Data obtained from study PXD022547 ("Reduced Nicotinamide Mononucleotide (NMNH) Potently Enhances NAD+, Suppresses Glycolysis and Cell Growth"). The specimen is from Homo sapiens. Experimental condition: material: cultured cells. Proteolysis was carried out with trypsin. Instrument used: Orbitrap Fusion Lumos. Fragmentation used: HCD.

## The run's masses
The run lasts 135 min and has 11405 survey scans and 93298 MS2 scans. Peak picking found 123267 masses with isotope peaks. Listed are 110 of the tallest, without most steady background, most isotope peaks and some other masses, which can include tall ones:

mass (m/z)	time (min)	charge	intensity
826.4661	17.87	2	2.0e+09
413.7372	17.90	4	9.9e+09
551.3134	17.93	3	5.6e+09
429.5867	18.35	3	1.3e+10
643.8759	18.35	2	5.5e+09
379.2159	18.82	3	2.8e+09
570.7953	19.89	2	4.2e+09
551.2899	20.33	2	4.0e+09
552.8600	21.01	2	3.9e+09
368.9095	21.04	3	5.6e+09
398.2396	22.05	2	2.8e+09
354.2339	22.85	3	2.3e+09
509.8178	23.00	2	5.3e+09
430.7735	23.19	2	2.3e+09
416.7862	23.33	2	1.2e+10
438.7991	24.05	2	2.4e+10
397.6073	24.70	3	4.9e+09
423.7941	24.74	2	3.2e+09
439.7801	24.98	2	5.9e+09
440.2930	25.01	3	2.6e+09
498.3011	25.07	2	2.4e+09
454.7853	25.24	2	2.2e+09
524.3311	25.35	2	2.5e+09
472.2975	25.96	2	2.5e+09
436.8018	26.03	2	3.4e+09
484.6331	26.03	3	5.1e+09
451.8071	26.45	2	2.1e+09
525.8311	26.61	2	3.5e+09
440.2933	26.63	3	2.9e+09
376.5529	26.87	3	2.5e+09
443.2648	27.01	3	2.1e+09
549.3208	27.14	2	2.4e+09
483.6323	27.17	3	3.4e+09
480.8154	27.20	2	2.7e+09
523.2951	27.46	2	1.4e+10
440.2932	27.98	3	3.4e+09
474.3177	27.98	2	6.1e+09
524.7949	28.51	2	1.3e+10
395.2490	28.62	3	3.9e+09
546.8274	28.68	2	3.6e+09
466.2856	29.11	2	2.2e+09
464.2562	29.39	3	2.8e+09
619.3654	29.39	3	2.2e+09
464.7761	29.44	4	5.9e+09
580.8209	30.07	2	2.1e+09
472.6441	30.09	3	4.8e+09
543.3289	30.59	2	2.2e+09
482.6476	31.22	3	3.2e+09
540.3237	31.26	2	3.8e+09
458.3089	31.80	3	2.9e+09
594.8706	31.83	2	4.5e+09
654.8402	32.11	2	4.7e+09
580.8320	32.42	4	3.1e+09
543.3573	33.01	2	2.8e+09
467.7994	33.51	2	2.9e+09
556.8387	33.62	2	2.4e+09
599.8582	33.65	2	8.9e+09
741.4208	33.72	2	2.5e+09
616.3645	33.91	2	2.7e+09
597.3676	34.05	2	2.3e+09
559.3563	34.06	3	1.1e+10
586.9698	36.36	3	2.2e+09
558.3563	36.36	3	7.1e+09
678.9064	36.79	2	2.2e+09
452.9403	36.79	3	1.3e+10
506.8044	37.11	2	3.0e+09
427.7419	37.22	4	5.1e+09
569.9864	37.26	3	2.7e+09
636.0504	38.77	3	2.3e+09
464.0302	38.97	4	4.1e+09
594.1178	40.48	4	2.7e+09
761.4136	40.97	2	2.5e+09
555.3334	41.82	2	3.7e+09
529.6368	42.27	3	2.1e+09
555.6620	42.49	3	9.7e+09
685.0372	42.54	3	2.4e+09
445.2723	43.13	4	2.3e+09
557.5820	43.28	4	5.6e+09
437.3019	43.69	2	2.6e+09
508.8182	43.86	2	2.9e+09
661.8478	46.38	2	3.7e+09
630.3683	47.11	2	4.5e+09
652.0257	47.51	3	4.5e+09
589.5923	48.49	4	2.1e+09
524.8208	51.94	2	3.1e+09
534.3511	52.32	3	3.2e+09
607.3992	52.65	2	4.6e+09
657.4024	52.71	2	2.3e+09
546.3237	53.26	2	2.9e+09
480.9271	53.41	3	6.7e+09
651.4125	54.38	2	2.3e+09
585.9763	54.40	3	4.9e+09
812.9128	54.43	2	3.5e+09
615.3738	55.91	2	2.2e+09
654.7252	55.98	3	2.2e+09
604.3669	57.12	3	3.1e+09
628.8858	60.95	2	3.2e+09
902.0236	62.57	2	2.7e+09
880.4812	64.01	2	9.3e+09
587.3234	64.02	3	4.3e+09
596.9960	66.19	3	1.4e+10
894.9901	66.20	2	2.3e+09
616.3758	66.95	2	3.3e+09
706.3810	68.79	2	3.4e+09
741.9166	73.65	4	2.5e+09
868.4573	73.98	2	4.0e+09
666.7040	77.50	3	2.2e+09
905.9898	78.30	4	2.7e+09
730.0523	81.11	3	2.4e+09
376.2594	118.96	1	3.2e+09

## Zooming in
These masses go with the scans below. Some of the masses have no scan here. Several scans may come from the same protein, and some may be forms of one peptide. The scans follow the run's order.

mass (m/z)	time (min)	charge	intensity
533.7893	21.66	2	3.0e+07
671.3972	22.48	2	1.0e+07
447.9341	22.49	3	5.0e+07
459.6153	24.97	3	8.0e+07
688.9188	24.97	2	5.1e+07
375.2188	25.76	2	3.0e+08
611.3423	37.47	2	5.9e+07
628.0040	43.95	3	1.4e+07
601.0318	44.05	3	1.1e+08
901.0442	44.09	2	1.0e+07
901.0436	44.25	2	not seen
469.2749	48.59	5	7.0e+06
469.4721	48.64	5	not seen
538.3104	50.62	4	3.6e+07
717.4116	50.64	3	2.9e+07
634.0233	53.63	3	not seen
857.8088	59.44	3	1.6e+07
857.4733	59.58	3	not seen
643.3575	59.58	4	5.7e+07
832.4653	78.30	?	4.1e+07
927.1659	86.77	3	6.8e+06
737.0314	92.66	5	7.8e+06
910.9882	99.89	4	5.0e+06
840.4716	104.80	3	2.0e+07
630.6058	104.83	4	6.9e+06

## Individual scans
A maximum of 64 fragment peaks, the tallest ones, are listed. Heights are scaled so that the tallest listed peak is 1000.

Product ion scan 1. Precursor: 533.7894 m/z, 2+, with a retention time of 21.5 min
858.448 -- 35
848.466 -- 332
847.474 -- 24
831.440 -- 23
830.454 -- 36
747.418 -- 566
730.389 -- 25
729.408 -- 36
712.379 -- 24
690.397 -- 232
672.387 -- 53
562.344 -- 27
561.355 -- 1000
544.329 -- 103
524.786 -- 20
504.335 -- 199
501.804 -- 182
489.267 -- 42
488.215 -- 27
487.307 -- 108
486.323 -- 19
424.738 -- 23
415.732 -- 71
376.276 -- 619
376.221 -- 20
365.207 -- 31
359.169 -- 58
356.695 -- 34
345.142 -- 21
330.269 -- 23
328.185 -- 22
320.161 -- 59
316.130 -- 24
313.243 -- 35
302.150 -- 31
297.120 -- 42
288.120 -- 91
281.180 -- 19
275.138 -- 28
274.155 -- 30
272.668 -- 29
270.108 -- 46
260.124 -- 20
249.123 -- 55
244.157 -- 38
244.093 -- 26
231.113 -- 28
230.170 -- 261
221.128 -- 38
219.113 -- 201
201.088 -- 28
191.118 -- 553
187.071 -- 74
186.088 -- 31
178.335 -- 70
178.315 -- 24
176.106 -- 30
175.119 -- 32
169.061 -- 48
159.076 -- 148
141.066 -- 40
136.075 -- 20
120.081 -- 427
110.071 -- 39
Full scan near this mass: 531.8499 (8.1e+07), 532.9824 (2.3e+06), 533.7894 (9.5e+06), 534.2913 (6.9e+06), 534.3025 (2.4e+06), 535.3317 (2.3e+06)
Fragment ions: 376.276 = y1 | 504.335 = y2 | 561.355 = y3 | 690.397 = y4 | 747.418 = y5 | 848.466 = y6 | 424.738 = y6++ | 219.113 = b2 | 320.161 = b3 | 486.323 = y2-H2O | 487.307 = y2-NH3 | 544.329 = y3-NH3 | 672.387 = y4-H2O | 729.408 = y5-H2O | 730.389 = y5-NH3 | 365.207 = y5-H2O++ | 830.454 = y6-H2O | 831.440 = y6-NH3 | 415.732 = y6-H2O++ | 489.267 = y7-H2O++ | 302.150 = b3-H2O | 359.169 = b4-H2O | 488.215 = b5-H2O | 191.118 = a2 | 524.786 = parent-H2O++ | 141.066 = int(TG-H2O) | 159.076 = int(TG) | 169.061 = int(GE-H2O) | 186.088 = int(GQ) | 187.071 = int(GE) | 221.128 = int(FT-CO) | 231.113 = int(FT-H2O) | 244.093 = int(GEG) | 249.123 = int(FT) | 270.108 = int(TGE-H2O) | 288.120 = int(TGE) | 345.142 = int(TGEG) | 120.081 = imm(F) | 230.170 = intact tag
Sequence: AFTGEGQK(tmt) [secure]
Protein: NSFL1 cofactor p47 (NSFL1C, Q9UNZ2)

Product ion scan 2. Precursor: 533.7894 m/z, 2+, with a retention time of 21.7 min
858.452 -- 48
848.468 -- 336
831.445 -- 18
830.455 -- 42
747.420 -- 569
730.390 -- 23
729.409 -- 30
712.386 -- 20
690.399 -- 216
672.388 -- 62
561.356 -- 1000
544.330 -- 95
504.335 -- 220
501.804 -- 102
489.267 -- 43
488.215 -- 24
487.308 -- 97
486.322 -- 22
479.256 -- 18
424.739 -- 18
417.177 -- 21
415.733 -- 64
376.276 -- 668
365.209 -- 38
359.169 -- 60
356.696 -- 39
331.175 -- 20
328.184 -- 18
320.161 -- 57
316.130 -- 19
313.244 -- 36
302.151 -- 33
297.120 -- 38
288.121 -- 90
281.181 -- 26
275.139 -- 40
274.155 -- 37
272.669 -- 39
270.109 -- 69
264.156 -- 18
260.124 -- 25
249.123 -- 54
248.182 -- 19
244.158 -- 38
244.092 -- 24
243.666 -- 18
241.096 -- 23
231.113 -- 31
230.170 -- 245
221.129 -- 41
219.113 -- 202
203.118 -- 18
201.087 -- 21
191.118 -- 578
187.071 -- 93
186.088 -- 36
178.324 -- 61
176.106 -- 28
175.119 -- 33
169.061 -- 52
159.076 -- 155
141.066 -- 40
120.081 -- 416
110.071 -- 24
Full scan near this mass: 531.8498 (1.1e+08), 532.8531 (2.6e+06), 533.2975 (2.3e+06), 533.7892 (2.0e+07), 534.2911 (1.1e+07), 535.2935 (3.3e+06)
The same precursor as scan 1 and at about the same time. Recurring here: scan 1's b3, y1, y2, y3, y4, y5, y6 and y6++.
Fragment ions: 376.276 = y1 | 504.335 = y2 | 561.356 = y3 | 690.399 = y4 | 747.420 = y5 | 848.468 = y6 | 424.739 = y6++ | 219.113 = b2 | 320.161 = b3 | 486.322 = y2-H2O | 487.308 = y2-NH3 | 544.330 = y3-NH3 | 672.388 = y4-H2O | 729.409 = y5-H2O | 730.390 = y5-NH3 | 365.209 = y5-H2O++ | 830.455 = y6-H2O | 831.445 = y6-NH3 | 415.733 = y6-H2O++ | 489.267 = y7-H2O++ | 302.151 = b3-H2O | 359.169 = b4-H2O | 488.215 = b5-H2O | 191.118 = a2 | 141.066 = int(TG-H2O) | 159.076 = int(TG) | 169.061 = int(GE-H2O) | 186.088 = int(GQ) | 187.071 = int(GE) | 221.129 = int(FT-CO) | 231.113 = int(FT-H2O) | 244.092 = int(GEG) | 249.123 = int(FT) | 270.109 = int(TGE-H2O) | 288.121 = int(TGE) | 120.081 = imm(F) | 230.170 = intact tag
Sequence: AFTGEGQK(tmt) [secure]
Protein: NSFL1 cofactor p47 (NSFL1C, Q9UNZ2)

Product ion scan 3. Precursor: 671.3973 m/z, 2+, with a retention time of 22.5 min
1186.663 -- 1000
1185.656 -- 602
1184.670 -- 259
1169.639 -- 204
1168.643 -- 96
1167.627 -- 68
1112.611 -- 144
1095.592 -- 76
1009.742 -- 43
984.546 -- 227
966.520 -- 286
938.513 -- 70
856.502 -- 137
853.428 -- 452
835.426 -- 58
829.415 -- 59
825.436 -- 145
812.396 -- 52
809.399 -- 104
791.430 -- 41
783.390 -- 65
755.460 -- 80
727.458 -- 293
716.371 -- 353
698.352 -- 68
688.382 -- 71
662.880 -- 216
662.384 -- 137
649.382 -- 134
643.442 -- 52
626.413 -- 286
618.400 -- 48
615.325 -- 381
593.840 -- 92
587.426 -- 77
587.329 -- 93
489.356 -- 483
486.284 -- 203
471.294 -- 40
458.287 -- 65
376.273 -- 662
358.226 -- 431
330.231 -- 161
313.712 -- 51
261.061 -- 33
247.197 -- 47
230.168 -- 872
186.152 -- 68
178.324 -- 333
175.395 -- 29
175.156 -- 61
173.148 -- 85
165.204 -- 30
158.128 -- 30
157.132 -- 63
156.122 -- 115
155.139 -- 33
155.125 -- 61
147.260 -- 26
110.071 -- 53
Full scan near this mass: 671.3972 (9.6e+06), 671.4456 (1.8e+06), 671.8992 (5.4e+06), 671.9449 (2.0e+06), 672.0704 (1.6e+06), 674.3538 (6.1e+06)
Fragment ions: 376.273 = y1 | 489.356 = y2 | 626.413 = y3 | 727.458 = y4 | 856.502 = y5 | 358.226 = b1 | 486.284 = b2 | 615.325 = b3 | 716.371 = b4 | 853.428 = b5 | 966.520 = b6 | 835.426 = b5-H2O | 330.231 = a1 | 458.287 = a2 | 587.329 = a3 | 688.382 = a4 | 825.436 = a5 | 938.513 = a6 | 662.384 = parent-H2O++ | 662.880 = parent-NH3++ | 110.071 = imm(H) | 230.168 = intact tag
Sequence: (tmt)-QQETHLK(tmt) [secure]
Protein: Alpha-taxilin (TXLNA, P40222)

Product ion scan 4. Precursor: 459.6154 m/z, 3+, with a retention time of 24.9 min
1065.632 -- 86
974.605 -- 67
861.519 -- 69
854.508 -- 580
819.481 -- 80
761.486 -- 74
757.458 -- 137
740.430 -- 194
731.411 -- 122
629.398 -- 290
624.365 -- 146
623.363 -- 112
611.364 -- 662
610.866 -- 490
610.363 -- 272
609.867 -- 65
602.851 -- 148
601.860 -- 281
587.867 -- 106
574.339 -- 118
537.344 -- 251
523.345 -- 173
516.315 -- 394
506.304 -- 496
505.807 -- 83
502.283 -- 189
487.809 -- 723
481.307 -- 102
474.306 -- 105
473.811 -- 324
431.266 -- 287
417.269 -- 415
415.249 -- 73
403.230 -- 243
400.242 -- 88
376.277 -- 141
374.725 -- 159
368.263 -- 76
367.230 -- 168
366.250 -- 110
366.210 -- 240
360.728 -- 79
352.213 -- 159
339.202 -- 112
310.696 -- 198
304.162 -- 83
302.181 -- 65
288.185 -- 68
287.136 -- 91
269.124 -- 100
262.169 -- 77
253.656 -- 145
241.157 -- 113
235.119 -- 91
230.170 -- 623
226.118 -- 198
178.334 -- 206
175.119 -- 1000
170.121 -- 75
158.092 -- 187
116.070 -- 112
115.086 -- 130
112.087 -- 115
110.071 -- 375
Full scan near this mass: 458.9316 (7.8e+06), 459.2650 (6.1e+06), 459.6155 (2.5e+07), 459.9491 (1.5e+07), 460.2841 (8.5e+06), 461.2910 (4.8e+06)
Fragment ions: 175.119 = y1 | 304.162 = y2 | 403.230 = y3 | 516.315 = y4 | 629.398 = y5 | 757.458 = y6 | 854.508 = y7 | 505.807 = y8++ | 367.230 = b1 | 262.169 = b2++ | 310.696 = b3++ | 374.725 = b4++ | 861.519 = b5 | 431.266 = b5++ | 974.605 = b6 | 487.809 = b6++ | 537.344 = b7++ | 601.860 = b8++ | 158.092 = y1-NH3 | 287.136 = y2-NH3 | 740.430 = y6-NH3 | 506.304 = b2-NH3 | 253.656 = b2-NH3++ | 302.181 = b3-NH3++ | 731.411 = b4-NH3 | 366.210 = b4-NH3++ | 226.118 = int(PQ) | 339.202 = int(PQL) | 110.071 = imm(H) | 112.087 = imm(R-NH3) | 230.170 = intact tag
Sequence: (tmt)-HRPQLLVER [secure]
Protein: Glutamine--tRNA ligase (QARS1, P47897)

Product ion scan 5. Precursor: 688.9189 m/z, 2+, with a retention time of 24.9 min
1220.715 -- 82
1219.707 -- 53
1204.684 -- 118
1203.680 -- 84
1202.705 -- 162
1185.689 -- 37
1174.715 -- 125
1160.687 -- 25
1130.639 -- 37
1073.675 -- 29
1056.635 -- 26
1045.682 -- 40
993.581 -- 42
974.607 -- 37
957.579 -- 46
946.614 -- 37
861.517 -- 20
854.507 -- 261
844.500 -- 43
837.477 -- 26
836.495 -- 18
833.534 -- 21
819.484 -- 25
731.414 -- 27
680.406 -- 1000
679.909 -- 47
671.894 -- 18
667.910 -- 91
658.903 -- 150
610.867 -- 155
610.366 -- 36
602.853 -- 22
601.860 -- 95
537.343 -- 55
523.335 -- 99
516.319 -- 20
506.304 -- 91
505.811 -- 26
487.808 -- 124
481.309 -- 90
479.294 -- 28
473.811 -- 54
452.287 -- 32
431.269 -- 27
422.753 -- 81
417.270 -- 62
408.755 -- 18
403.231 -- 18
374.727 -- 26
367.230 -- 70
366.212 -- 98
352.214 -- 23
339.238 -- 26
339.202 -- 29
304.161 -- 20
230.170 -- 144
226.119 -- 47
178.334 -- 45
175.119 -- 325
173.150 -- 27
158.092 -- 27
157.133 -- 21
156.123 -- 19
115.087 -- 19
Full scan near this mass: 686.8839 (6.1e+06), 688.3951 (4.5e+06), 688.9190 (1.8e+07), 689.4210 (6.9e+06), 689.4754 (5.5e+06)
Same neutral mass as scan 4, at another charge and at about the same time. Recurring here: that scan's b7++, b8++, y1, y2, y3, y4, y7 and y8++.
Fragment ions: 175.119 = y1 | 304.161 = y2 | 403.231 = y3 | 516.319 = y4 | 854.507 = y7 | 505.811 = y8++ | 367.230 = b1 | 523.335 = b2 | 374.727 = b4++ | 861.517 = b5 | 431.269 = b5++ | 974.607 = b6 | 487.808 = b6++ | 1073.675 = b7 | 537.343 = b7++ | 1202.705 = b8 | 601.860 = b8++ | 158.092 = y1-NH3 | 836.495 = y7-H2O | 837.477 = y7-NH3 | 993.581 = y8-NH3 | 506.304 = b2-NH3 | 731.414 = b4-NH3 | 366.212 = b4-NH3++ | 844.500 = b5-NH3 | 422.753 = b5-NH3++ | 957.579 = b6-NH3 | 479.294 = b6-NH3++ | 1056.635 = b7-NH3 | 1185.689 = b8-NH3 | 339.238 = a1 | 833.534 = a5 | 946.614 = a6 | 1045.682 = a7 | 679.909 = parent-H2O++ | 680.406 = parent-NH3++ | 226.119 = int(PQ) | 339.202 = int(PQL) | 452.287 = int(PQLL) | 230.170 = intact tag
Sequence: (tmt)-HRPQLLVER [secure]
Protein: Glutamine--tRNA ligase (QARS1, P47897)

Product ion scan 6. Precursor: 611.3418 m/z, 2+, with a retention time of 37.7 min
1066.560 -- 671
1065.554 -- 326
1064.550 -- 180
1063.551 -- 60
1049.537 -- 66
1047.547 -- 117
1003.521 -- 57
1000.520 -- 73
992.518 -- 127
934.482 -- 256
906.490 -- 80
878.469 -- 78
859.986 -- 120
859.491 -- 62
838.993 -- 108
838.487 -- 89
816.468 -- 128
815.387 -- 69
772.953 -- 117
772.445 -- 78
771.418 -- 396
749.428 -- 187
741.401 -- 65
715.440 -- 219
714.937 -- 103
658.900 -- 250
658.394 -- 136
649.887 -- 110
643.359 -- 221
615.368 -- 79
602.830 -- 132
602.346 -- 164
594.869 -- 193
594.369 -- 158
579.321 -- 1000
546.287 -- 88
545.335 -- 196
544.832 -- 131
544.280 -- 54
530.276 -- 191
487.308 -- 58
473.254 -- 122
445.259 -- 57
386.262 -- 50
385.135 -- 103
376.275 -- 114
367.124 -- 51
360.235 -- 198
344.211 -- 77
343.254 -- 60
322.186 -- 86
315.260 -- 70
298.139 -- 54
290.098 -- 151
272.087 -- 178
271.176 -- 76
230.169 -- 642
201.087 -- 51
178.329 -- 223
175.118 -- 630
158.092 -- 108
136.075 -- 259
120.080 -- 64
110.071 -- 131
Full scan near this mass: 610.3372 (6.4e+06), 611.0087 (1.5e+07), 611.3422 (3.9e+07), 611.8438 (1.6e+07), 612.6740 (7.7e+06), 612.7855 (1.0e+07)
Fragment ions: 175.118 = y1 | 579.321 = y5 | 749.428 = y7 | 878.469 = y8 | 344.211 = b1 | 473.254 = b2 | 530.276 = b3 | 643.359 = b4 | 771.418 = b6 | 158.092 = y1-NH3 | 445.259 = a2 | 615.368 = a4 | 602.830 = parent-NH3++ | 136.075 = imm(Y) | 230.169 = intact tag
Sequence: (tmt)-NEGLAGLYR [probable]
Protein: Solute carrier family 25 member 48 (SLC25A48, Q6ZT89)

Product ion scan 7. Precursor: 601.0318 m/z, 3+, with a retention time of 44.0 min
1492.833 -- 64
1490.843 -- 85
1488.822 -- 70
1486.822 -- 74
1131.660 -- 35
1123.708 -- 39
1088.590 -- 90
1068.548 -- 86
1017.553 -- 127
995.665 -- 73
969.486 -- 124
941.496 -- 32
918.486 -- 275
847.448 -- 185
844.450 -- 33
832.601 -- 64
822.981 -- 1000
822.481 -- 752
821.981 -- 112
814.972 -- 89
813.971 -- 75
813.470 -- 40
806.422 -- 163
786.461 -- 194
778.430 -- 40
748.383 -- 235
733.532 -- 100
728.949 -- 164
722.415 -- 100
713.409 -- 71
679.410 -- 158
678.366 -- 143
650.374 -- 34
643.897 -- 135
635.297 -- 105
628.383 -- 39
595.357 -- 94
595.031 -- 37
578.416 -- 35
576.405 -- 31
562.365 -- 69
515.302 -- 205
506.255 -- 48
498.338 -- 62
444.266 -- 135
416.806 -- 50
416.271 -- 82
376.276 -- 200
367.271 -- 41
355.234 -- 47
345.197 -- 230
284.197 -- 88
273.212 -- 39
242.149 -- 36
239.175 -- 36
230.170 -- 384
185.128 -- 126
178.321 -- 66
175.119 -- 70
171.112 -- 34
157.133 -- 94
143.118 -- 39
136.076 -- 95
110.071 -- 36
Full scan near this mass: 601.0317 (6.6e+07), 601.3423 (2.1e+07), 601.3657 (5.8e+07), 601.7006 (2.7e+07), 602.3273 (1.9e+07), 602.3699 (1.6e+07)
Fragment ions: 376.276 = y1 | 733.532 = y2 | 367.271 = y2++ | 832.601 = y3 | 416.806 = y3++ | 995.665 = y4 | 498.338 = y4++ | 562.365 = y5++ | 643.897 = y6++ | 679.410 = y7++ | 728.949 = y8++ | 345.197 = b1 | 444.266 = b2 | 515.302 = b3 | 678.366 = b4 | 806.422 = b5 | 969.486 = b6 | 1068.548 = b7 | 713.409 = b8++ | 416.271 = a2 | 650.374 = a4 | 778.430 = a5 | 941.496 = a6 | 595.031 = parent-H2O+++ | 595.357 = parent-NH3+++ | 136.076 = imm(Y) | 230.170 = intact tag
Sequence: (tmt)-DVAYQYVK(tmt)K(tmt) [secure]
Protein: Single-stranded DNA-binding protein, mitochondrial (SSBP1, Q04837)

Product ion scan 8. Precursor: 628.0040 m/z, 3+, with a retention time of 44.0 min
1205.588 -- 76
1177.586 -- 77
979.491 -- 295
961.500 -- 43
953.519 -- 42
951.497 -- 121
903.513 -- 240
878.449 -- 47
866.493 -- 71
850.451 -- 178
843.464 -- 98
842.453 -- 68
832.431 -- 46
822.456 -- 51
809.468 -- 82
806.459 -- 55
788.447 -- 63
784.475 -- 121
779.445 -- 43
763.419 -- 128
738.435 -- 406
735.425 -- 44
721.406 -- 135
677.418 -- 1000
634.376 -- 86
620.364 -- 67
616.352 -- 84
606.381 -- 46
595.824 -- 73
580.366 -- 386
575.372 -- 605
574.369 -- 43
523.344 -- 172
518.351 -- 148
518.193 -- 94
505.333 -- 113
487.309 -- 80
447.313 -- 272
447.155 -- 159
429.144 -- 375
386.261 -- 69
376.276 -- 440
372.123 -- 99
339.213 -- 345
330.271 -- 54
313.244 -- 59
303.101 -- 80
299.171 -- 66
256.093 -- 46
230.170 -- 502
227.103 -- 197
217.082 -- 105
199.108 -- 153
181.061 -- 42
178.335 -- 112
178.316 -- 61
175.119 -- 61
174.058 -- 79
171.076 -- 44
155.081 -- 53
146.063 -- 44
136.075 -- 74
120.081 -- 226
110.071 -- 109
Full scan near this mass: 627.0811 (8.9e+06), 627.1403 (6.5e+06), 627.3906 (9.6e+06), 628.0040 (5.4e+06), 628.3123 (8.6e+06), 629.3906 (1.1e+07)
Fragment ions: 376.276 = y1 | 523.344 = y2 | 580.366 = y3 | 677.418 = y4 | 339.213 = y4++ | 806.459 = y5 | 903.513 = y6 | 217.082 = b2 | 721.406 = b4 | 850.451 = b5 | 979.491 = b6 | 1205.588 = b8 | 505.333 = y2-H2O | 788.447 = y5-H2O | 822.456 = a5 | 951.497 = a6 | 1177.586 = a8 | 155.081 = int(PG) | 199.108 = int(EP-CO) | 227.103 = int(EP) | 487.309 = int(K(tmt)E) | 616.352 = int(K(tmt)EE) | 620.364 = int(DFK(tmt)) | 634.376 = int(FK(tmt)E) | 763.419 = int(FK(tmt)EE) | 120.081 = imm(F) | 230.170 = intact tag
Sequence: TDFK(tmt)EEPEPGFK(tmt) [secure]
Protein: Glutamine--tRNA ligase (QARS1, P47897)

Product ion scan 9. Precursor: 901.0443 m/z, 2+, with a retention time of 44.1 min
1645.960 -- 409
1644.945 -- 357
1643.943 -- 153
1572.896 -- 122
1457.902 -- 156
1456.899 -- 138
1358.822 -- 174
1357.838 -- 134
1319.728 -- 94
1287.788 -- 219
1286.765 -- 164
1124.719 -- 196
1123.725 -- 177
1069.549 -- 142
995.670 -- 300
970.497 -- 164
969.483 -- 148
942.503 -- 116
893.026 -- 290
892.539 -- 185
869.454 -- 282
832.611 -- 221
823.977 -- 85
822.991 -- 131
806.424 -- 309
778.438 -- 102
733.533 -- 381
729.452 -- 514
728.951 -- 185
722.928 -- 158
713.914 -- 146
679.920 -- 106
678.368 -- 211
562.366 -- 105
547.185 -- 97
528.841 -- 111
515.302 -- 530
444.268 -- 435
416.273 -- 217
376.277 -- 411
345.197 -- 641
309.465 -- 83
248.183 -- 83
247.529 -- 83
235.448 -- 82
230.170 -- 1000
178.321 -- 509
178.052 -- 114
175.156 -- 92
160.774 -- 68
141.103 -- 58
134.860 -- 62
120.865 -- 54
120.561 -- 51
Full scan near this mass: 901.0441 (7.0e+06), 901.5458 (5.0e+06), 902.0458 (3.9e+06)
Same neutral mass as scan 7, at another charge and at about the same time. The peaks in common include scan 7's b5, b6, y1, y2, y3, y4, y5++ and y8++.
Fragment ions: 376.277 = y1 | 733.533 = y2 | 832.611 = y3 | 995.670 = y4 | 1123.725 = y5 | 562.366 = y5++ | 1357.838 = y7 | 1456.899 = y8 | 728.951 = y8++ | 345.197 = b1 | 444.268 = b2 | 515.302 = b3 | 678.368 = b4 | 806.424 = b5 | 969.483 = b6 | 416.273 = a2 | 892.539 = parent-NH3++ | 230.170 = intact tag | 1124.719 = y5 isotope | 1457.902 = y8 isotope
Sequence: (tmt)-DVAYQYVK(tmt)K(tmt) [secure]
Protein: Single-stranded DNA-binding protein, mitochondrial (SSBP1, Q04837)

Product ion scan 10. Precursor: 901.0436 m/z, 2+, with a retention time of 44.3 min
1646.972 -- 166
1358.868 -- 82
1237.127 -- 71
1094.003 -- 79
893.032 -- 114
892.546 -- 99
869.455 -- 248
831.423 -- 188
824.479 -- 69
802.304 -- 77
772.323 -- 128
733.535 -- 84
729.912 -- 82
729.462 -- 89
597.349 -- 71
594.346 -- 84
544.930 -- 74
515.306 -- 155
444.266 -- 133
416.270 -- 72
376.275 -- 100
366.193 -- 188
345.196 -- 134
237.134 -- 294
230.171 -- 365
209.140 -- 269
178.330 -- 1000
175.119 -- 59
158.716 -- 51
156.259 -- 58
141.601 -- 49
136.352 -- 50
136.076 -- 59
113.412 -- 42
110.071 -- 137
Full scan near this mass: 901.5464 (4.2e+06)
Same neutral mass as scan 7, in a different charge state and at about the same time. Recurring here: that scan's b1, b2, b3, y1 and y2.
Fragment ions: 376.275 = y1 | 733.535 = y2 | 345.196 = b1 | 444.266 = b2 | 515.306 = b3 | 416.270 = a2 | 136.076 = imm(Y) | 230.171 = intact tag
Sequence: (tmt)-DVAYQYVK(tmt)K(tmt) [secure]
Protein: Single-stranded DNA-binding protein, mitochondrial (SSBP1, Q04837)

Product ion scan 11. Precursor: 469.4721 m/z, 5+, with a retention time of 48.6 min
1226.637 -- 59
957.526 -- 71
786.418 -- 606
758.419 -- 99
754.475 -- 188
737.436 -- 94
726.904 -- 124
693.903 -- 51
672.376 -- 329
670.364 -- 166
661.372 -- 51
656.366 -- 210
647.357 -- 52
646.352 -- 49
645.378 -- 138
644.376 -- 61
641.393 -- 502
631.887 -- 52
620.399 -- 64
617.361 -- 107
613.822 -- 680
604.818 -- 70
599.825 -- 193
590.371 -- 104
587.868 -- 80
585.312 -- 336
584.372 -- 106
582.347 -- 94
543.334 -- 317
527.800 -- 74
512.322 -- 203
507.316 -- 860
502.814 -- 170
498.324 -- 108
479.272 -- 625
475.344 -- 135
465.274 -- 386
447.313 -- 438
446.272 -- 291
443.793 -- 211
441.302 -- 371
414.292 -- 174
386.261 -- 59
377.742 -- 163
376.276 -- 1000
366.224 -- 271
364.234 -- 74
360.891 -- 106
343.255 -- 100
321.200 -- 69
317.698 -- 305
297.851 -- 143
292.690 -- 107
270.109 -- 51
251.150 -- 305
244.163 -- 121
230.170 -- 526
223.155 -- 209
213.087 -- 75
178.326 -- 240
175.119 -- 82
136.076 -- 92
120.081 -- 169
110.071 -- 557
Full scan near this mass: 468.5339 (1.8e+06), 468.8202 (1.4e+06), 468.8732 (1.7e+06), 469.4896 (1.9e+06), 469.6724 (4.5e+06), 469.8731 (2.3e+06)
Fragment ions: 376.276 = y1 | 447.313 = y2 | 584.372 = y3 | 292.690 = y3++ | 641.393 = y4 | 321.200 = y4++ | 754.475 = y5 | 377.742 = y5++ | 446.272 = y6++ | 297.851 = y6+++ | 502.814 = y7++ | 587.868 = y9++ | 645.378 = y10++ | 693.903 = y11++ | 244.163 = b2++ | 317.698 = b3++ | 366.224 = b4++ | 479.272 = b6++ | 527.800 = b7++ | 585.312 = b8++ | 1226.637 = b9 | 613.822 = b9++ | 670.364 = b10++ | 726.904 = b11++ | 617.361 = b3-NH3 | 604.818 = b9-H2O++ | 213.087 = int(PN(deam)) | 223.155 = int(LH-CO) | 251.150 = int(LH) | 270.109 = int(PN(deam)G) | 364.234 = int(ILH) | 110.071 = imm(H) | 120.081 = imm(F) | 230.170 = intact tag
Sequence: (tmt)-TRFPPEPN(deam)GILHIGHAK(tmt) [secure]
Protein: Glutamine--tRNA ligase (QARS1, P47897)

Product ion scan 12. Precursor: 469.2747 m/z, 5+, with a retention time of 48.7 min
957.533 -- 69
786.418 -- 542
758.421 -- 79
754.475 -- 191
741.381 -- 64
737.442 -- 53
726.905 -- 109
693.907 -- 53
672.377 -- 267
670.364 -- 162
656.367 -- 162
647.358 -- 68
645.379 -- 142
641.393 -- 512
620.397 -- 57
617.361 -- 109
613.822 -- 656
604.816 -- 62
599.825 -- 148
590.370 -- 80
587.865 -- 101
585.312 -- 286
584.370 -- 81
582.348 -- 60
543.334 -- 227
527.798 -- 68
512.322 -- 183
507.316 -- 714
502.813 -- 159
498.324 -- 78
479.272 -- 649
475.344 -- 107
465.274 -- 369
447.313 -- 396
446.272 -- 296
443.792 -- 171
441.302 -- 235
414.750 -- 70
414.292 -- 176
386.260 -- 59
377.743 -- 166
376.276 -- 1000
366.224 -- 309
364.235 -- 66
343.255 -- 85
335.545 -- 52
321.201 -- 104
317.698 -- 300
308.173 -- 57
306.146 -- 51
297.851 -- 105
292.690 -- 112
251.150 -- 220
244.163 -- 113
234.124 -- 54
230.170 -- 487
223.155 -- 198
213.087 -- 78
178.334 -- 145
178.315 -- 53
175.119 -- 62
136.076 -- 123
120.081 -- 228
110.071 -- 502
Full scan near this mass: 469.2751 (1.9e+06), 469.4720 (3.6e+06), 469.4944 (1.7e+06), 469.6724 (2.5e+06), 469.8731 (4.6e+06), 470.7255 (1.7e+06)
Compared with scan 11, the neutral mass is about 0.99 Da lighter. The peaks in common include that scan's y4, y4++, y5, y5++, y6++, y6+++, y7++ and y9++.
Fragment ions: 376.276 = y1 | 447.313 = y2 | 584.370 = y3 | 292.690 = y3++ | 641.393 = y4 | 321.201 = y4++ | 754.475 = y5 | 377.743 = y5++ | 446.272 = y6++ | 297.851 = y6+++ | 502.813 = y7++ | 335.545 = y7+++ | 587.865 = y9++ | 244.163 = b2++ | 317.698 = b3++ | 366.224 = b4++ | 414.750 = b5++ | 957.533 = b6 | 479.272 = b6++ | 527.798 = b7++ | 656.367 = b16+++ | 617.361 = b3-NH3 | 604.816 = b9-NH3++ | 223.155 = int(LH-CO) | 251.150 = int(LH) | 308.173 = int(HIG) | 364.235 = int(ILH) | 110.071 = imm(H) | 120.081 = imm(F) | 230.170 = intact tag
Sequence: (tmt)-TRFPPEPNGILHIGHAK(tmt) [secure]
Protein: Glutamine--tRNA ligase (QARS1, P47897)

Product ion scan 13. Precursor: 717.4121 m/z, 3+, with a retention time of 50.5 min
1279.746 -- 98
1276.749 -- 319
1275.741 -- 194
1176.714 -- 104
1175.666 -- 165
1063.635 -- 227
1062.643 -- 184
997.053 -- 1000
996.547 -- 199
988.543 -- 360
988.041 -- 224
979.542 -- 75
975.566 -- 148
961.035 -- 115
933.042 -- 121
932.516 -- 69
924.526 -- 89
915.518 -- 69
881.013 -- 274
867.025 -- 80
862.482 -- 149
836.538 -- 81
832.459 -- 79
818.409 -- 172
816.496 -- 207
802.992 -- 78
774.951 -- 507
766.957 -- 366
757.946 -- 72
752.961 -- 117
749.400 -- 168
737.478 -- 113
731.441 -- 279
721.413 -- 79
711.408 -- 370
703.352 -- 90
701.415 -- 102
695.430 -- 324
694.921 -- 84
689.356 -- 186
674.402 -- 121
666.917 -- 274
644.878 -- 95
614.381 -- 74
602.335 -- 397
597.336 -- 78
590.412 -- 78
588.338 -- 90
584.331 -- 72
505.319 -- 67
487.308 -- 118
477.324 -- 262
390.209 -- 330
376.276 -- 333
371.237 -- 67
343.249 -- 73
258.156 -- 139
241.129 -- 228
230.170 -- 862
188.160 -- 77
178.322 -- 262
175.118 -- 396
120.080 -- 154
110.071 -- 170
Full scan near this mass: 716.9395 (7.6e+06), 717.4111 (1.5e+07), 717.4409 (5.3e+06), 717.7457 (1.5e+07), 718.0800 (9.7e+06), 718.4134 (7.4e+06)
Fragment ions: 175.118 = y1 | 390.209 = y3 | 689.356 = y6 | 818.409 = y7 | 1175.666 = y8 | 588.338 = y8++ | 644.878 = y9++ | 701.415 = y10++ | 774.951 = y11++ | 832.459 = y12++ | 674.402 = y13+++ | 487.308 = b2 | 602.335 = b3 | 749.400 = b4 | 862.482 = b5 | 975.566 = b6 | 666.917 = b7++ | 731.441 = b8++ | 766.957 = b9++ | 816.496 = b10++ | 881.013 = b11++ | 924.526 = b12++ | 988.543 = b13++ | 584.331 = b3-H2O | 757.946 = b9-H2O++ | 915.518 = b12-H2O++ | 979.542 = b13-H2O++ | 711.408 = parent-H2O+++ | 120.080 = imm(F) | 230.170 = intact tag
Sequence: EK(tmt)DFLLK(tmt)EAVESQR [secure]
Protein: Alpha-taxilin (TXLNA, P40222)

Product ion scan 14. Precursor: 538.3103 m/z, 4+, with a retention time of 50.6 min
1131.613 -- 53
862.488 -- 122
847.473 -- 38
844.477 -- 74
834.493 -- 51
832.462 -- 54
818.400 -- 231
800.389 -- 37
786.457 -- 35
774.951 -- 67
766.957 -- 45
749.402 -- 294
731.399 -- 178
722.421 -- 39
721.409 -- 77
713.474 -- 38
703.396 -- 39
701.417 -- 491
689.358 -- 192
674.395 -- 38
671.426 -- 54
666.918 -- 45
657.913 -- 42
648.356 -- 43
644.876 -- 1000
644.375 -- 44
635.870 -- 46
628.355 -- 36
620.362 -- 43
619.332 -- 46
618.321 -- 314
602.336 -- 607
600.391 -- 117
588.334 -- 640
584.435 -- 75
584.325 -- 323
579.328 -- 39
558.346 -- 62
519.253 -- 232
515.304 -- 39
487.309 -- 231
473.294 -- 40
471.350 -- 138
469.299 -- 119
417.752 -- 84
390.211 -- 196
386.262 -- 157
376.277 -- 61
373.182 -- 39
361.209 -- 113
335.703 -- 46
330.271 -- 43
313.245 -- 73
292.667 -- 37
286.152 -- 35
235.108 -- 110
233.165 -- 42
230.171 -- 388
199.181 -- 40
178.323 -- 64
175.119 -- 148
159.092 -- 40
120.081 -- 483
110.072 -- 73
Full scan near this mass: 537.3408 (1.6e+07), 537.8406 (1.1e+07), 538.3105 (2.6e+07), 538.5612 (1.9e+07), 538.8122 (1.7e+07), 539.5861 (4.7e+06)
Same neutral mass as scan 13, in a different charge state and at about the same time. The peaks in common include that scan's y6, y7, y8++, y9++, y10++, y11++, y12++ and y13+++.
Fragment ions: 175.119 = y1 | 390.211 = y3 | 519.253 = y4 | 618.321 = y5 | 689.358 = y6 | 818.400 = y7 | 588.334 = y8++ | 644.876 = y9++ | 701.417 = y10++ | 774.951 = y11++ | 832.462 = y12++ | 674.395 = y13+++ | 487.309 = b2 | 602.336 = b3 | 749.402 = b4 | 862.488 = b5 | 666.918 = b7++ | 766.957 = b9++ | 286.152 = y2-NH3 | 373.182 = y3-NH3 | 800.389 = y7-H2O | 579.328 = y8-H2O++ | 635.870 = y9-H2O++ | 469.299 = b2-H2O | 584.325 = b3-H2O | 292.667 = b3-H2O++ | 731.399 = b4-H2O | 844.477 = b5-H2O | 657.913 = b7-H2O++ | 721.409 = a4 | 834.493 = a5 | 471.350 = int(LK(tmt)) | 473.294 = int(K(tmt)D) | 558.346 = int(K(tmt)EA) | 584.435 = int(LLK(tmt)) | 600.391 = int(LK(tmt)E) | 620.362 = int(K(tmt)DF) | 671.426 = int(LK(tmt)EA) | 713.474 = int(LLK(tmt)E) | 120.081 = imm(F) | 230.171 = intact tag
Sequence: EK(tmt)DFLLK(tmt)EAVESQR [secure]
Protein: Alpha-taxilin (TXLNA, P40222)

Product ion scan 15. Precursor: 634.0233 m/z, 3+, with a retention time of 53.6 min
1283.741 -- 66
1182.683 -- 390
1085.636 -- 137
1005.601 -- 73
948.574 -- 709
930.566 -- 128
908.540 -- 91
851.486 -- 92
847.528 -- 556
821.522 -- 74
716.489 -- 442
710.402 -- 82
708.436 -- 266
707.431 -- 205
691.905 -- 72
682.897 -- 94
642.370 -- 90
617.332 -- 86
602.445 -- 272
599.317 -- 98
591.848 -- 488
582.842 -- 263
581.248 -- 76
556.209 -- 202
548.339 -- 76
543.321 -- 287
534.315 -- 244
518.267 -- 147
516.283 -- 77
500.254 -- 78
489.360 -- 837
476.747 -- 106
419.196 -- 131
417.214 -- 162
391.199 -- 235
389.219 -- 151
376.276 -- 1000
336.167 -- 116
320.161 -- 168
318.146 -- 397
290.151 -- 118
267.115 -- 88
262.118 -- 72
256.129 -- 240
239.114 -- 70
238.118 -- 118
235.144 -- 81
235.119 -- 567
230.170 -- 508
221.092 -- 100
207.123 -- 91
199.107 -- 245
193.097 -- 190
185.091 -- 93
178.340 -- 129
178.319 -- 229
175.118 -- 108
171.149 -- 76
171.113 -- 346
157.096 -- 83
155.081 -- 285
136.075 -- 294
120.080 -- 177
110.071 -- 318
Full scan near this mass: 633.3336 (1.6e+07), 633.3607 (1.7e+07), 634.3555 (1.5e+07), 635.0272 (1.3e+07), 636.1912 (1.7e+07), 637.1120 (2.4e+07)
Fragment ions: 376.276 = y1 | 489.360 = y2 | 602.445 = y3 | 716.489 = y4 | 847.528 = y5 | 948.574 = y6 | 1085.636 = y7 | 543.321 = y7++ | 1182.683 = y8 | 591.848 = y8++ | 1283.741 = y9 | 642.370 = y9++ | 691.905 = y10++ | 851.486 = y13++ | 199.107 = b2 | 256.129 = b3 | 419.196 = b4 | 518.267 = b5 | 617.332 = b6 | 476.747 = b9++ | 930.566 = y6-H2O | 534.315 = y7-H2O++ | 582.842 = y8-H2O++ | 682.897 = y10-H2O++ | 238.118 = b3-H2O | 500.254 = b5-H2O | 599.317 = b6-H2O | 171.113 = a2 | 391.199 = a4 | 155.081 = int(PG) | 193.097 = int(GY-CO) | 207.123 = int(PH-CO) | 221.092 = int(GY) | 235.119 = int(PH) | 239.114 = int(HT) | 318.146 = int(PGY) | 320.161 = int(GYV) | 336.167 = int(TPH) | 417.214 = int(PGYV) | 516.283 = int(PGYVV) | 581.248 = int(PHTMN) | 110.071 = imm(H) | 136.075 = imm(Y) | 230.170 = intact tag
Sequence: TPGYVVTPHTMNLLK(tmt) [secure]
Protein: Glutamine--tRNA ligase (QARS1, P47897)

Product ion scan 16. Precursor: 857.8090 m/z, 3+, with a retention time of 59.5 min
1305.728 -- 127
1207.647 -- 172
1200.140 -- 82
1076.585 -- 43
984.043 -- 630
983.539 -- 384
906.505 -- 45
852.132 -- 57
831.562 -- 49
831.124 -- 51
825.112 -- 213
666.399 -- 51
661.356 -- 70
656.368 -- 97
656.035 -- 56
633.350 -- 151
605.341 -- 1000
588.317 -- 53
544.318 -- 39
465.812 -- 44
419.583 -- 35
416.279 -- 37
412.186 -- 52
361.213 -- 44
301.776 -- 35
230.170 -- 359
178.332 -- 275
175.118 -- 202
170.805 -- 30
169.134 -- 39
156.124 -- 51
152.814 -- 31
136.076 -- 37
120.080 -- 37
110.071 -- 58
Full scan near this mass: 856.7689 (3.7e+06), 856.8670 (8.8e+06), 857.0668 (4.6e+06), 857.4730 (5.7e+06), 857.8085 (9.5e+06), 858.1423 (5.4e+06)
Fragment ions: 175.118 = y1 | 605.341 = y5 | 633.350 = y9++ | 361.213 = b1 | 416.279 = b3++ | 465.812 = b4++ | 1305.728 = b7 | 983.539 = b11++ | 588.317 = y5-NH3 | 661.356 = int(DGK(tmt)M) | 136.076 = imm(Y) | 230.170 = intact tag | 984.043 = b11++ isotope
Sequence: (tmt)-MK(tmt)LVMEDGK(tmt)MDPVAYR selected as M+1 [probable]
Protein: Glutamine--tRNA ligase (QARS1, P47897)

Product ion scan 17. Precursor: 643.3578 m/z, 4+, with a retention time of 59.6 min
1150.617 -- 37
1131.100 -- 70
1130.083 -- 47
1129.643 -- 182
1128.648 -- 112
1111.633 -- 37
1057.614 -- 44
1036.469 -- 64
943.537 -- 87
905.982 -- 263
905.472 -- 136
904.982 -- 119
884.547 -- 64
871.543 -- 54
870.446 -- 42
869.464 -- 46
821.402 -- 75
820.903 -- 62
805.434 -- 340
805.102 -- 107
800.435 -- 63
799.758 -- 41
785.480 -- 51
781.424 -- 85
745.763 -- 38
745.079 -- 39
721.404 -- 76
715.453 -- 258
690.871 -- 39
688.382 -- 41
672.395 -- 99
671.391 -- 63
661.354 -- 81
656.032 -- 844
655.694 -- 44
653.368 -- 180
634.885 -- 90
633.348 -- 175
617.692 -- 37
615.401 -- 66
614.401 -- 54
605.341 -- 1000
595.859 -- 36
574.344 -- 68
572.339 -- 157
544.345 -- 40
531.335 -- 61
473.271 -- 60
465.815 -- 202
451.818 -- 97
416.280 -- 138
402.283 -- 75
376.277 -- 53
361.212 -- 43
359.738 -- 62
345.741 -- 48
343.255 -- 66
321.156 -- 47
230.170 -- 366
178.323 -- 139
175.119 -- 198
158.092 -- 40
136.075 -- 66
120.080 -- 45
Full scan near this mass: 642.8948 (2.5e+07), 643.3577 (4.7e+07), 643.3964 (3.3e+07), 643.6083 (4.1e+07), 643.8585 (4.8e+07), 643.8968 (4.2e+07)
Fragment ions: 175.119 = y1 | 605.341 = y5 | 633.348 = y9++ | 820.903 = y12++ | 361.212 = b1 | 359.738 = b2++ | 416.280 = b3++ | 465.815 = b4++ | 531.335 = b5++ | 595.859 = b6++ | 653.368 = b7++ | 617.692 = b10+++ | 656.032 = b11+++ | 688.382 = b12+++ | 721.404 = b13+++ | 745.079 = b14+++ | 158.092 = y1-NH3 | 321.156 = y2-NH3 | 661.354 = int(DGK(tmt)M) | 136.075 = imm(Y) | 230.170 = intact tag | 821.402 = y12++ isotope
Sequence: (tmt)-MK(tmt)LVMEDGK(tmt)MDPVAYR [secure]
Protein: Glutamine--tRNA ligase (QARS1, P47897)

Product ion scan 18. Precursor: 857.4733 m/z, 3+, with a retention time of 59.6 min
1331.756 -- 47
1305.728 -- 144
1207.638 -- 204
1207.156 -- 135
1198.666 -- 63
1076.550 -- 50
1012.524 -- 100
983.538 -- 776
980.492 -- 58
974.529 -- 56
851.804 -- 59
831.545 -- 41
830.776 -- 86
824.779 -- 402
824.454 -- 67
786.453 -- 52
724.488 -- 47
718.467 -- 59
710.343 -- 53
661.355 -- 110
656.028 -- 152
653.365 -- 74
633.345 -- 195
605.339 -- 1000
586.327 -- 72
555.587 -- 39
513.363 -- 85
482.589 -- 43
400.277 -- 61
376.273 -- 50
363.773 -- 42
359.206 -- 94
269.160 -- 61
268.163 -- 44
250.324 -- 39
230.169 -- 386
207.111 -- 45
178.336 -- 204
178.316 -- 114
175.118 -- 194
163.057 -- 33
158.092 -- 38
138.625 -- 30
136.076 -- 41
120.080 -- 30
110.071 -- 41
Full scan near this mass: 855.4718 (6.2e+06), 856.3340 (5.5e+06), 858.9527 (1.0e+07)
Same neutral mass as scan 17, at another charge and at about the same time. Recurring here: that scan's b7++, y1, y5 and y9++.
Fragment ions: 175.118 = y1 | 605.339 = y5 | 633.345 = y9++ | 718.467 = b2 | 831.545 = b3 | 1305.728 = b7 | 653.365 = b7++ | 983.538 = b11++ | 158.092 = y1-NH3 | 974.529 = b11-H2O++ | 851.804 = parent-NH3+++ | 268.163 = int(PVA) | 661.355 = int(DGK(tmt)M) | 136.076 = imm(Y) | 230.169 = intact tag
Sequence: (tmt)-MK(tmt)LVMEDGK(tmt)MDPVAYR [probable]
Protein: Glutamine--tRNA ligase (QARS1, P47897)

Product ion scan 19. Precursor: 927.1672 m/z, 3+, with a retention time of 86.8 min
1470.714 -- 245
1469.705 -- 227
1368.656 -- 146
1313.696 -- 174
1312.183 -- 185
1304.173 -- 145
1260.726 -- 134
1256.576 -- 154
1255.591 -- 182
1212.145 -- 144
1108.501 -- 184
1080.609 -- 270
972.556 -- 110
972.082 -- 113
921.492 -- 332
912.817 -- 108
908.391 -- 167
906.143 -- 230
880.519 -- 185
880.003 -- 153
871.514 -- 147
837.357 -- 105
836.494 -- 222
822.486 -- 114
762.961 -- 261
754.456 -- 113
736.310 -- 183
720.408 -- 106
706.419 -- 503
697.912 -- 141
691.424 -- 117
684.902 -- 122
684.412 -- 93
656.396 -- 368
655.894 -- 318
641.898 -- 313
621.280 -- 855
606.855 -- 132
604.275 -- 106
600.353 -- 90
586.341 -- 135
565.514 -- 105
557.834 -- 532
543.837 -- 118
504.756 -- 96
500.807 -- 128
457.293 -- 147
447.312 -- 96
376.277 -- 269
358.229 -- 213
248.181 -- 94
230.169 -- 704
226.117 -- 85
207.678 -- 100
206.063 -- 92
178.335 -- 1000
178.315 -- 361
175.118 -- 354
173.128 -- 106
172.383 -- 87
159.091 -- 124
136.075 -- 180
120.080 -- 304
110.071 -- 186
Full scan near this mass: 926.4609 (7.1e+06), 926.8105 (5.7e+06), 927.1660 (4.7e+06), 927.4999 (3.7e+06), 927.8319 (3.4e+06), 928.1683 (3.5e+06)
Fragment ions: 175.118 = y1 | 621.280 = y4 | 736.310 = y5 | 837.357 = y6 | 908.391 = y7 | 1108.501 = y9 | 1255.591 = y10 | 1368.656 = y11 | 1469.705 = y12 | 358.229 = b1 | 457.293 = b2 | 586.341 = b3 | 500.807 = b5++ | 557.834 = b6++ | 655.894 = b8++ | 706.419 = b9++ | 762.961 = b10++ | 836.494 = b11++ | 880.003 = b12++ | 972.082 = b14++ | 697.912 = b9-NH3++ | 754.456 = b10-NH3++ | 921.492 = parent-NH3+++ | 120.080 = imm(F) | 159.091 = imm(W) | 230.169 = intact tag | 656.396 = b8++ isotope | 1470.714 = y12 isotope
Sequence: (tmt)-QVEGK(tmt)NPVTIFSLATN(deam)EMWR [secure]
Protein: Single-stranded DNA-binding protein, mitochondrial (SSBP1, Q04837)

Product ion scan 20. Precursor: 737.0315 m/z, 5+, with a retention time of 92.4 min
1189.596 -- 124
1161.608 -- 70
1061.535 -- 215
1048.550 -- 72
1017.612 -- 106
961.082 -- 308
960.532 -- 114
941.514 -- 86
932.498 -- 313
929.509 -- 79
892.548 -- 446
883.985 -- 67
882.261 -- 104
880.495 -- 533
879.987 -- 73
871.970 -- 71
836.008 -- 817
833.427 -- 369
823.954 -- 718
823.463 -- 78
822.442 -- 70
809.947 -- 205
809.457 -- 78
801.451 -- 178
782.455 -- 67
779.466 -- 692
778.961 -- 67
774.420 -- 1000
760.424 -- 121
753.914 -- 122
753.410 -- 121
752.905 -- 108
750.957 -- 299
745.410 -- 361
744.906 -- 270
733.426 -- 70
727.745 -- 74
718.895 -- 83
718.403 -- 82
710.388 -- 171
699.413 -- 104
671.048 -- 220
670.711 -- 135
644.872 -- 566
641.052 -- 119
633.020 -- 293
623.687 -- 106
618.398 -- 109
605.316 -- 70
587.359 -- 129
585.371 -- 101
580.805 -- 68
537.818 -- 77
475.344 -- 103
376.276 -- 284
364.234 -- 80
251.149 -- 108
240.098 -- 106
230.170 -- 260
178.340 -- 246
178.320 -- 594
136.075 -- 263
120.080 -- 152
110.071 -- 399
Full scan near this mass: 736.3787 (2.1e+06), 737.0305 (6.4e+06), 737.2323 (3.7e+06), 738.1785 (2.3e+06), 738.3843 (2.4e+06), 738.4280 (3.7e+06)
Fragment ions: 376.276 = y1 | 618.398 = y3 | 733.426 = y4 | 750.957 = y9++ | 779.466 = y10++ | 836.008 = y11++ | 892.548 = y12++ | 961.082 = y13++ | 641.052 = y13+++ | 1017.612 = y14++ | 537.818 = b5++ | 587.359 = b6++ | 644.872 = b7++ | 710.388 = b8++ | 774.420 = b9++ | 823.954 = b10++ | 880.495 = b11++ | 633.020 = b12+++ | 670.711 = b13+++ | 871.970 = b11-NH3++ | 251.149 = int(LH) | 364.234 = int(LHL) | 110.071 = imm(H) | 230.170 = intact tag | 671.048 = b13+++ isotope
Sequence: (tmt)-MIK(tmt)NEVDMQVLHLLGPK(tmt)LEADLEK(tmt) selected as M+1 [secure]
Protein: Glutamine--tRNA ligase (QARS1, P47897)

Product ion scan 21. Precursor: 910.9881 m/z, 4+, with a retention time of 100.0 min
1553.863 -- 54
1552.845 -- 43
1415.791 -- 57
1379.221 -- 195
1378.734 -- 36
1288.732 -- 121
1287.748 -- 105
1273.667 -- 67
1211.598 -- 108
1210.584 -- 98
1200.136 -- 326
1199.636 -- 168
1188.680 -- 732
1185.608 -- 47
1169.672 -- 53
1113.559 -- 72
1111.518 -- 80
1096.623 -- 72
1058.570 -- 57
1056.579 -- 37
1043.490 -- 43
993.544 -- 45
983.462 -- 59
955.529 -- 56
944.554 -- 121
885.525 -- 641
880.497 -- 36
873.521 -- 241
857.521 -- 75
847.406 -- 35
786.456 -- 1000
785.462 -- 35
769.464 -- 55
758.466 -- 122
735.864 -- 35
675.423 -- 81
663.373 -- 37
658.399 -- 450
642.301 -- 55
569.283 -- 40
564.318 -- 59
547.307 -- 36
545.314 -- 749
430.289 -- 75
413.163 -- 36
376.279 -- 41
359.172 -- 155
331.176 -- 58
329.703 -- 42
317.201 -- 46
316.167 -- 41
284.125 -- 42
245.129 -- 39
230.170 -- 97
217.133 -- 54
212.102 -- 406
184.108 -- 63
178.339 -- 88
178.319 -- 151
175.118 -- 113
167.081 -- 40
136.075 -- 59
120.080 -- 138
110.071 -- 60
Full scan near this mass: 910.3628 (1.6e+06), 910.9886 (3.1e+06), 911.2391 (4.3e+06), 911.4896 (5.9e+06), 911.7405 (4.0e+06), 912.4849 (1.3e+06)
Fragment ions: 175.118 = y1 | 564.318 = y4 | 663.373 = y5 | 873.521 = y7 | 944.554 = y8 | 1188.680 = y10 | 1287.748 = y11 | 1415.791 = y12 | 1552.845 = y13 | 1113.559 = b18++ | 993.544 = b25+++ | 758.466 = y6-H2O | 1378.734 = y22-H2O++ | 1379.221 = y22-NH3++ | 284.125 = int(PAD) | 316.167 = int(FPA) | 359.172 = int(PNF) | 413.163 = int(PADE) | 110.071 = imm(H) | 120.080 = imm(F) | 230.170 = intact tag
Sequence: SLDIQVPNFPADETK(tmt)GFHQVPFAPIVFIER [probable]
Protein: Glutamine--tRNA ligase (QARS1, P47897)

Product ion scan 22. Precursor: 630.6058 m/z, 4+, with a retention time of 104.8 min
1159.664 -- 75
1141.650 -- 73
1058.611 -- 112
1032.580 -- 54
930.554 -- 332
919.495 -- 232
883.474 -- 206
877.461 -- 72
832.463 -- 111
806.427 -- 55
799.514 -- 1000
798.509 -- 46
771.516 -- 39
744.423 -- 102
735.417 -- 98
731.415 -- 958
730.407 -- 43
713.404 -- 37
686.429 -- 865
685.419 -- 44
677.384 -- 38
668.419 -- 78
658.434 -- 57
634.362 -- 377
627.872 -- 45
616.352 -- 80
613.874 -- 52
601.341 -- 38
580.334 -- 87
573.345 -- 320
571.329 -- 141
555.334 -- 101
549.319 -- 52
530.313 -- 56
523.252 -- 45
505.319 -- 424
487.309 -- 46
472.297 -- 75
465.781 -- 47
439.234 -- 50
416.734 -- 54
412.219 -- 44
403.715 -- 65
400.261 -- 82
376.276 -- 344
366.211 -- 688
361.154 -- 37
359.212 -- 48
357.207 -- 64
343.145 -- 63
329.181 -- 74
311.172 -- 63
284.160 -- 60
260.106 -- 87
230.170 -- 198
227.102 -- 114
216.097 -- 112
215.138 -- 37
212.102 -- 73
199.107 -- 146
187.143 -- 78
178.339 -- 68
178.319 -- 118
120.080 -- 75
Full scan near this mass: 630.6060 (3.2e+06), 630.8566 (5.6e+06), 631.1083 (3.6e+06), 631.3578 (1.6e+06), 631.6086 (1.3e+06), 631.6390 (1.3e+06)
Fragment ions: 376.276 = y1 | 505.319 = y2 | 634.362 = y3 | 731.415 = y4 | 366.211 = y4++ | 832.463 = y5 | 416.734 = y5++ | 919.495 = y6 | 1032.580 = y7 | 359.212 = b1 | 472.297 = b2 | 573.345 = b3 | 686.429 = b4 | 799.514 = b5 | 930.554 = b6 | 1058.611 = b7 | 1159.664 = b8 | 487.309 = y2-H2O | 616.352 = y3-H2O | 713.404 = y4-H2O | 357.207 = y4-H2O++ | 555.334 = b3-H2O | 668.419 = b4-H2O | 1141.650 = b8-H2O | 658.434 = a4 | 771.516 = a5 | 187.143 = int(IT-CO) | 199.107 = int(TP) | 215.138 = int(IT) | 216.097 = int(NT) | 227.102 = int(PE) | 260.106 = int(MQ) | 311.172 = int(TLN-H2O) | 329.181 = int(TLN) | 343.145 = int(MQT-H2O) | 361.154 = int(MQT) | 230.170 = intact tag
Sequence: (tmt)-EITLLMQTLNTLSTPEEK(tmt) [secure]
Protein: Alpha-taxilin (TXLNA, P40222)

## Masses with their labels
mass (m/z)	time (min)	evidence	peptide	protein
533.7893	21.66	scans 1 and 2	AFTGEGQK(tmt)	NSFL1C
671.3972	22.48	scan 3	(tmt)-QQETHLK(tmt)	TXLNA
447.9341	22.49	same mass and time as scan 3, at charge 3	(tmt)-QQETHLK(tmt)	TXLNA
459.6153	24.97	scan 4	(tmt)-HRPQLLVER	QARS1
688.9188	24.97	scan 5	(tmt)-HRPQLLVER	QARS1
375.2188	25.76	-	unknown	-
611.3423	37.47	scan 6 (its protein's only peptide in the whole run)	(tmt)-NEGLAGLYR	SLC25A48 (rests on one peptide)
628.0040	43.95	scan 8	TDFK(tmt)EEPEPGFK(tmt)	QARS1
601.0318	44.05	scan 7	(tmt)-DVAYQYVK(tmt)K(tmt)	SSBP1
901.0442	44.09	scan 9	(tmt)-DVAYQYVK(tmt)K(tmt)	SSBP1
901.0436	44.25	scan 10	(tmt)-DVAYQYVK(tmt)K(tmt)	SSBP1
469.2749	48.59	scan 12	(tmt)-TRFPPEPNGILHIGHAK(tmt)	QARS1
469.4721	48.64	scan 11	(tmt)-TRFPPEPN(deam)GILHIGHAK(tmt)	QARS1
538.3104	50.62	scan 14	EK(tmt)DFLLK(tmt)EAVESQR	TXLNA
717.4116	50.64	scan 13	EK(tmt)DFLLK(tmt)EAVESQR	TXLNA
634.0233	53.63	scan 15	TPGYVVTPHTMNLLK(tmt)	QARS1
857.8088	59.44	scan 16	(tmt)-MK(tmt)LVMEDGK(tmt)MDPVAYR selected as M+1	QARS1
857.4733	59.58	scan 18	(tmt)-MK(tmt)LVMEDGK(tmt)MDPVAYR	QARS1
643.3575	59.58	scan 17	(tmt)-MK(tmt)LVMEDGK(tmt)MDPVAYR	QARS1
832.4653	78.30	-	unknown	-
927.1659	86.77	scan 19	(tmt)-QVEGK(tmt)NPVTIFSLATN(deam)EMWR	SSBP1
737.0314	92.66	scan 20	(tmt)-MIK(tmt)NEVDMQVLHLLGPK(tmt)LEADLEK(tmt) selected as M+1	QARS1
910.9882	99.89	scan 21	SLDIQVPNFPADETK(tmt)GFHQVPFAPIVFIER	QARS1
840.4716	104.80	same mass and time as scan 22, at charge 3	(tmt)-EITLLMQTLNTLSTPEEK(tmt)	TXLNA
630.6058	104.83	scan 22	(tmt)-EITLLMQTLNTLSTPEEK(tmt)	TXLNA

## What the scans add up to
- Scans 3, 13, 14 and 22: 3 peptides of Alpha-taxilin (TXLNA, P40222). These scans cover residues 171-188, 358-371 and 378-384 of its 546 residues.
- Scans 4, 5, 8, 11, 12, 15, 16, 17, 18, 20 and 21: 7 peptides of Glutamine--tRNA ligase (QARS1, P47897). These scans cover residues 133-141, 164-187, 240-254, 266-282, 404-419 and 587-628 of its 775 residues.
- Scans 7, 9, 10 and 19: 2 peptides of Single-stranded DNA-binding protein, mitochondrial (SSBP1, Q04837). These scans cover residues 47-66 and 96-104 of its 148 residues.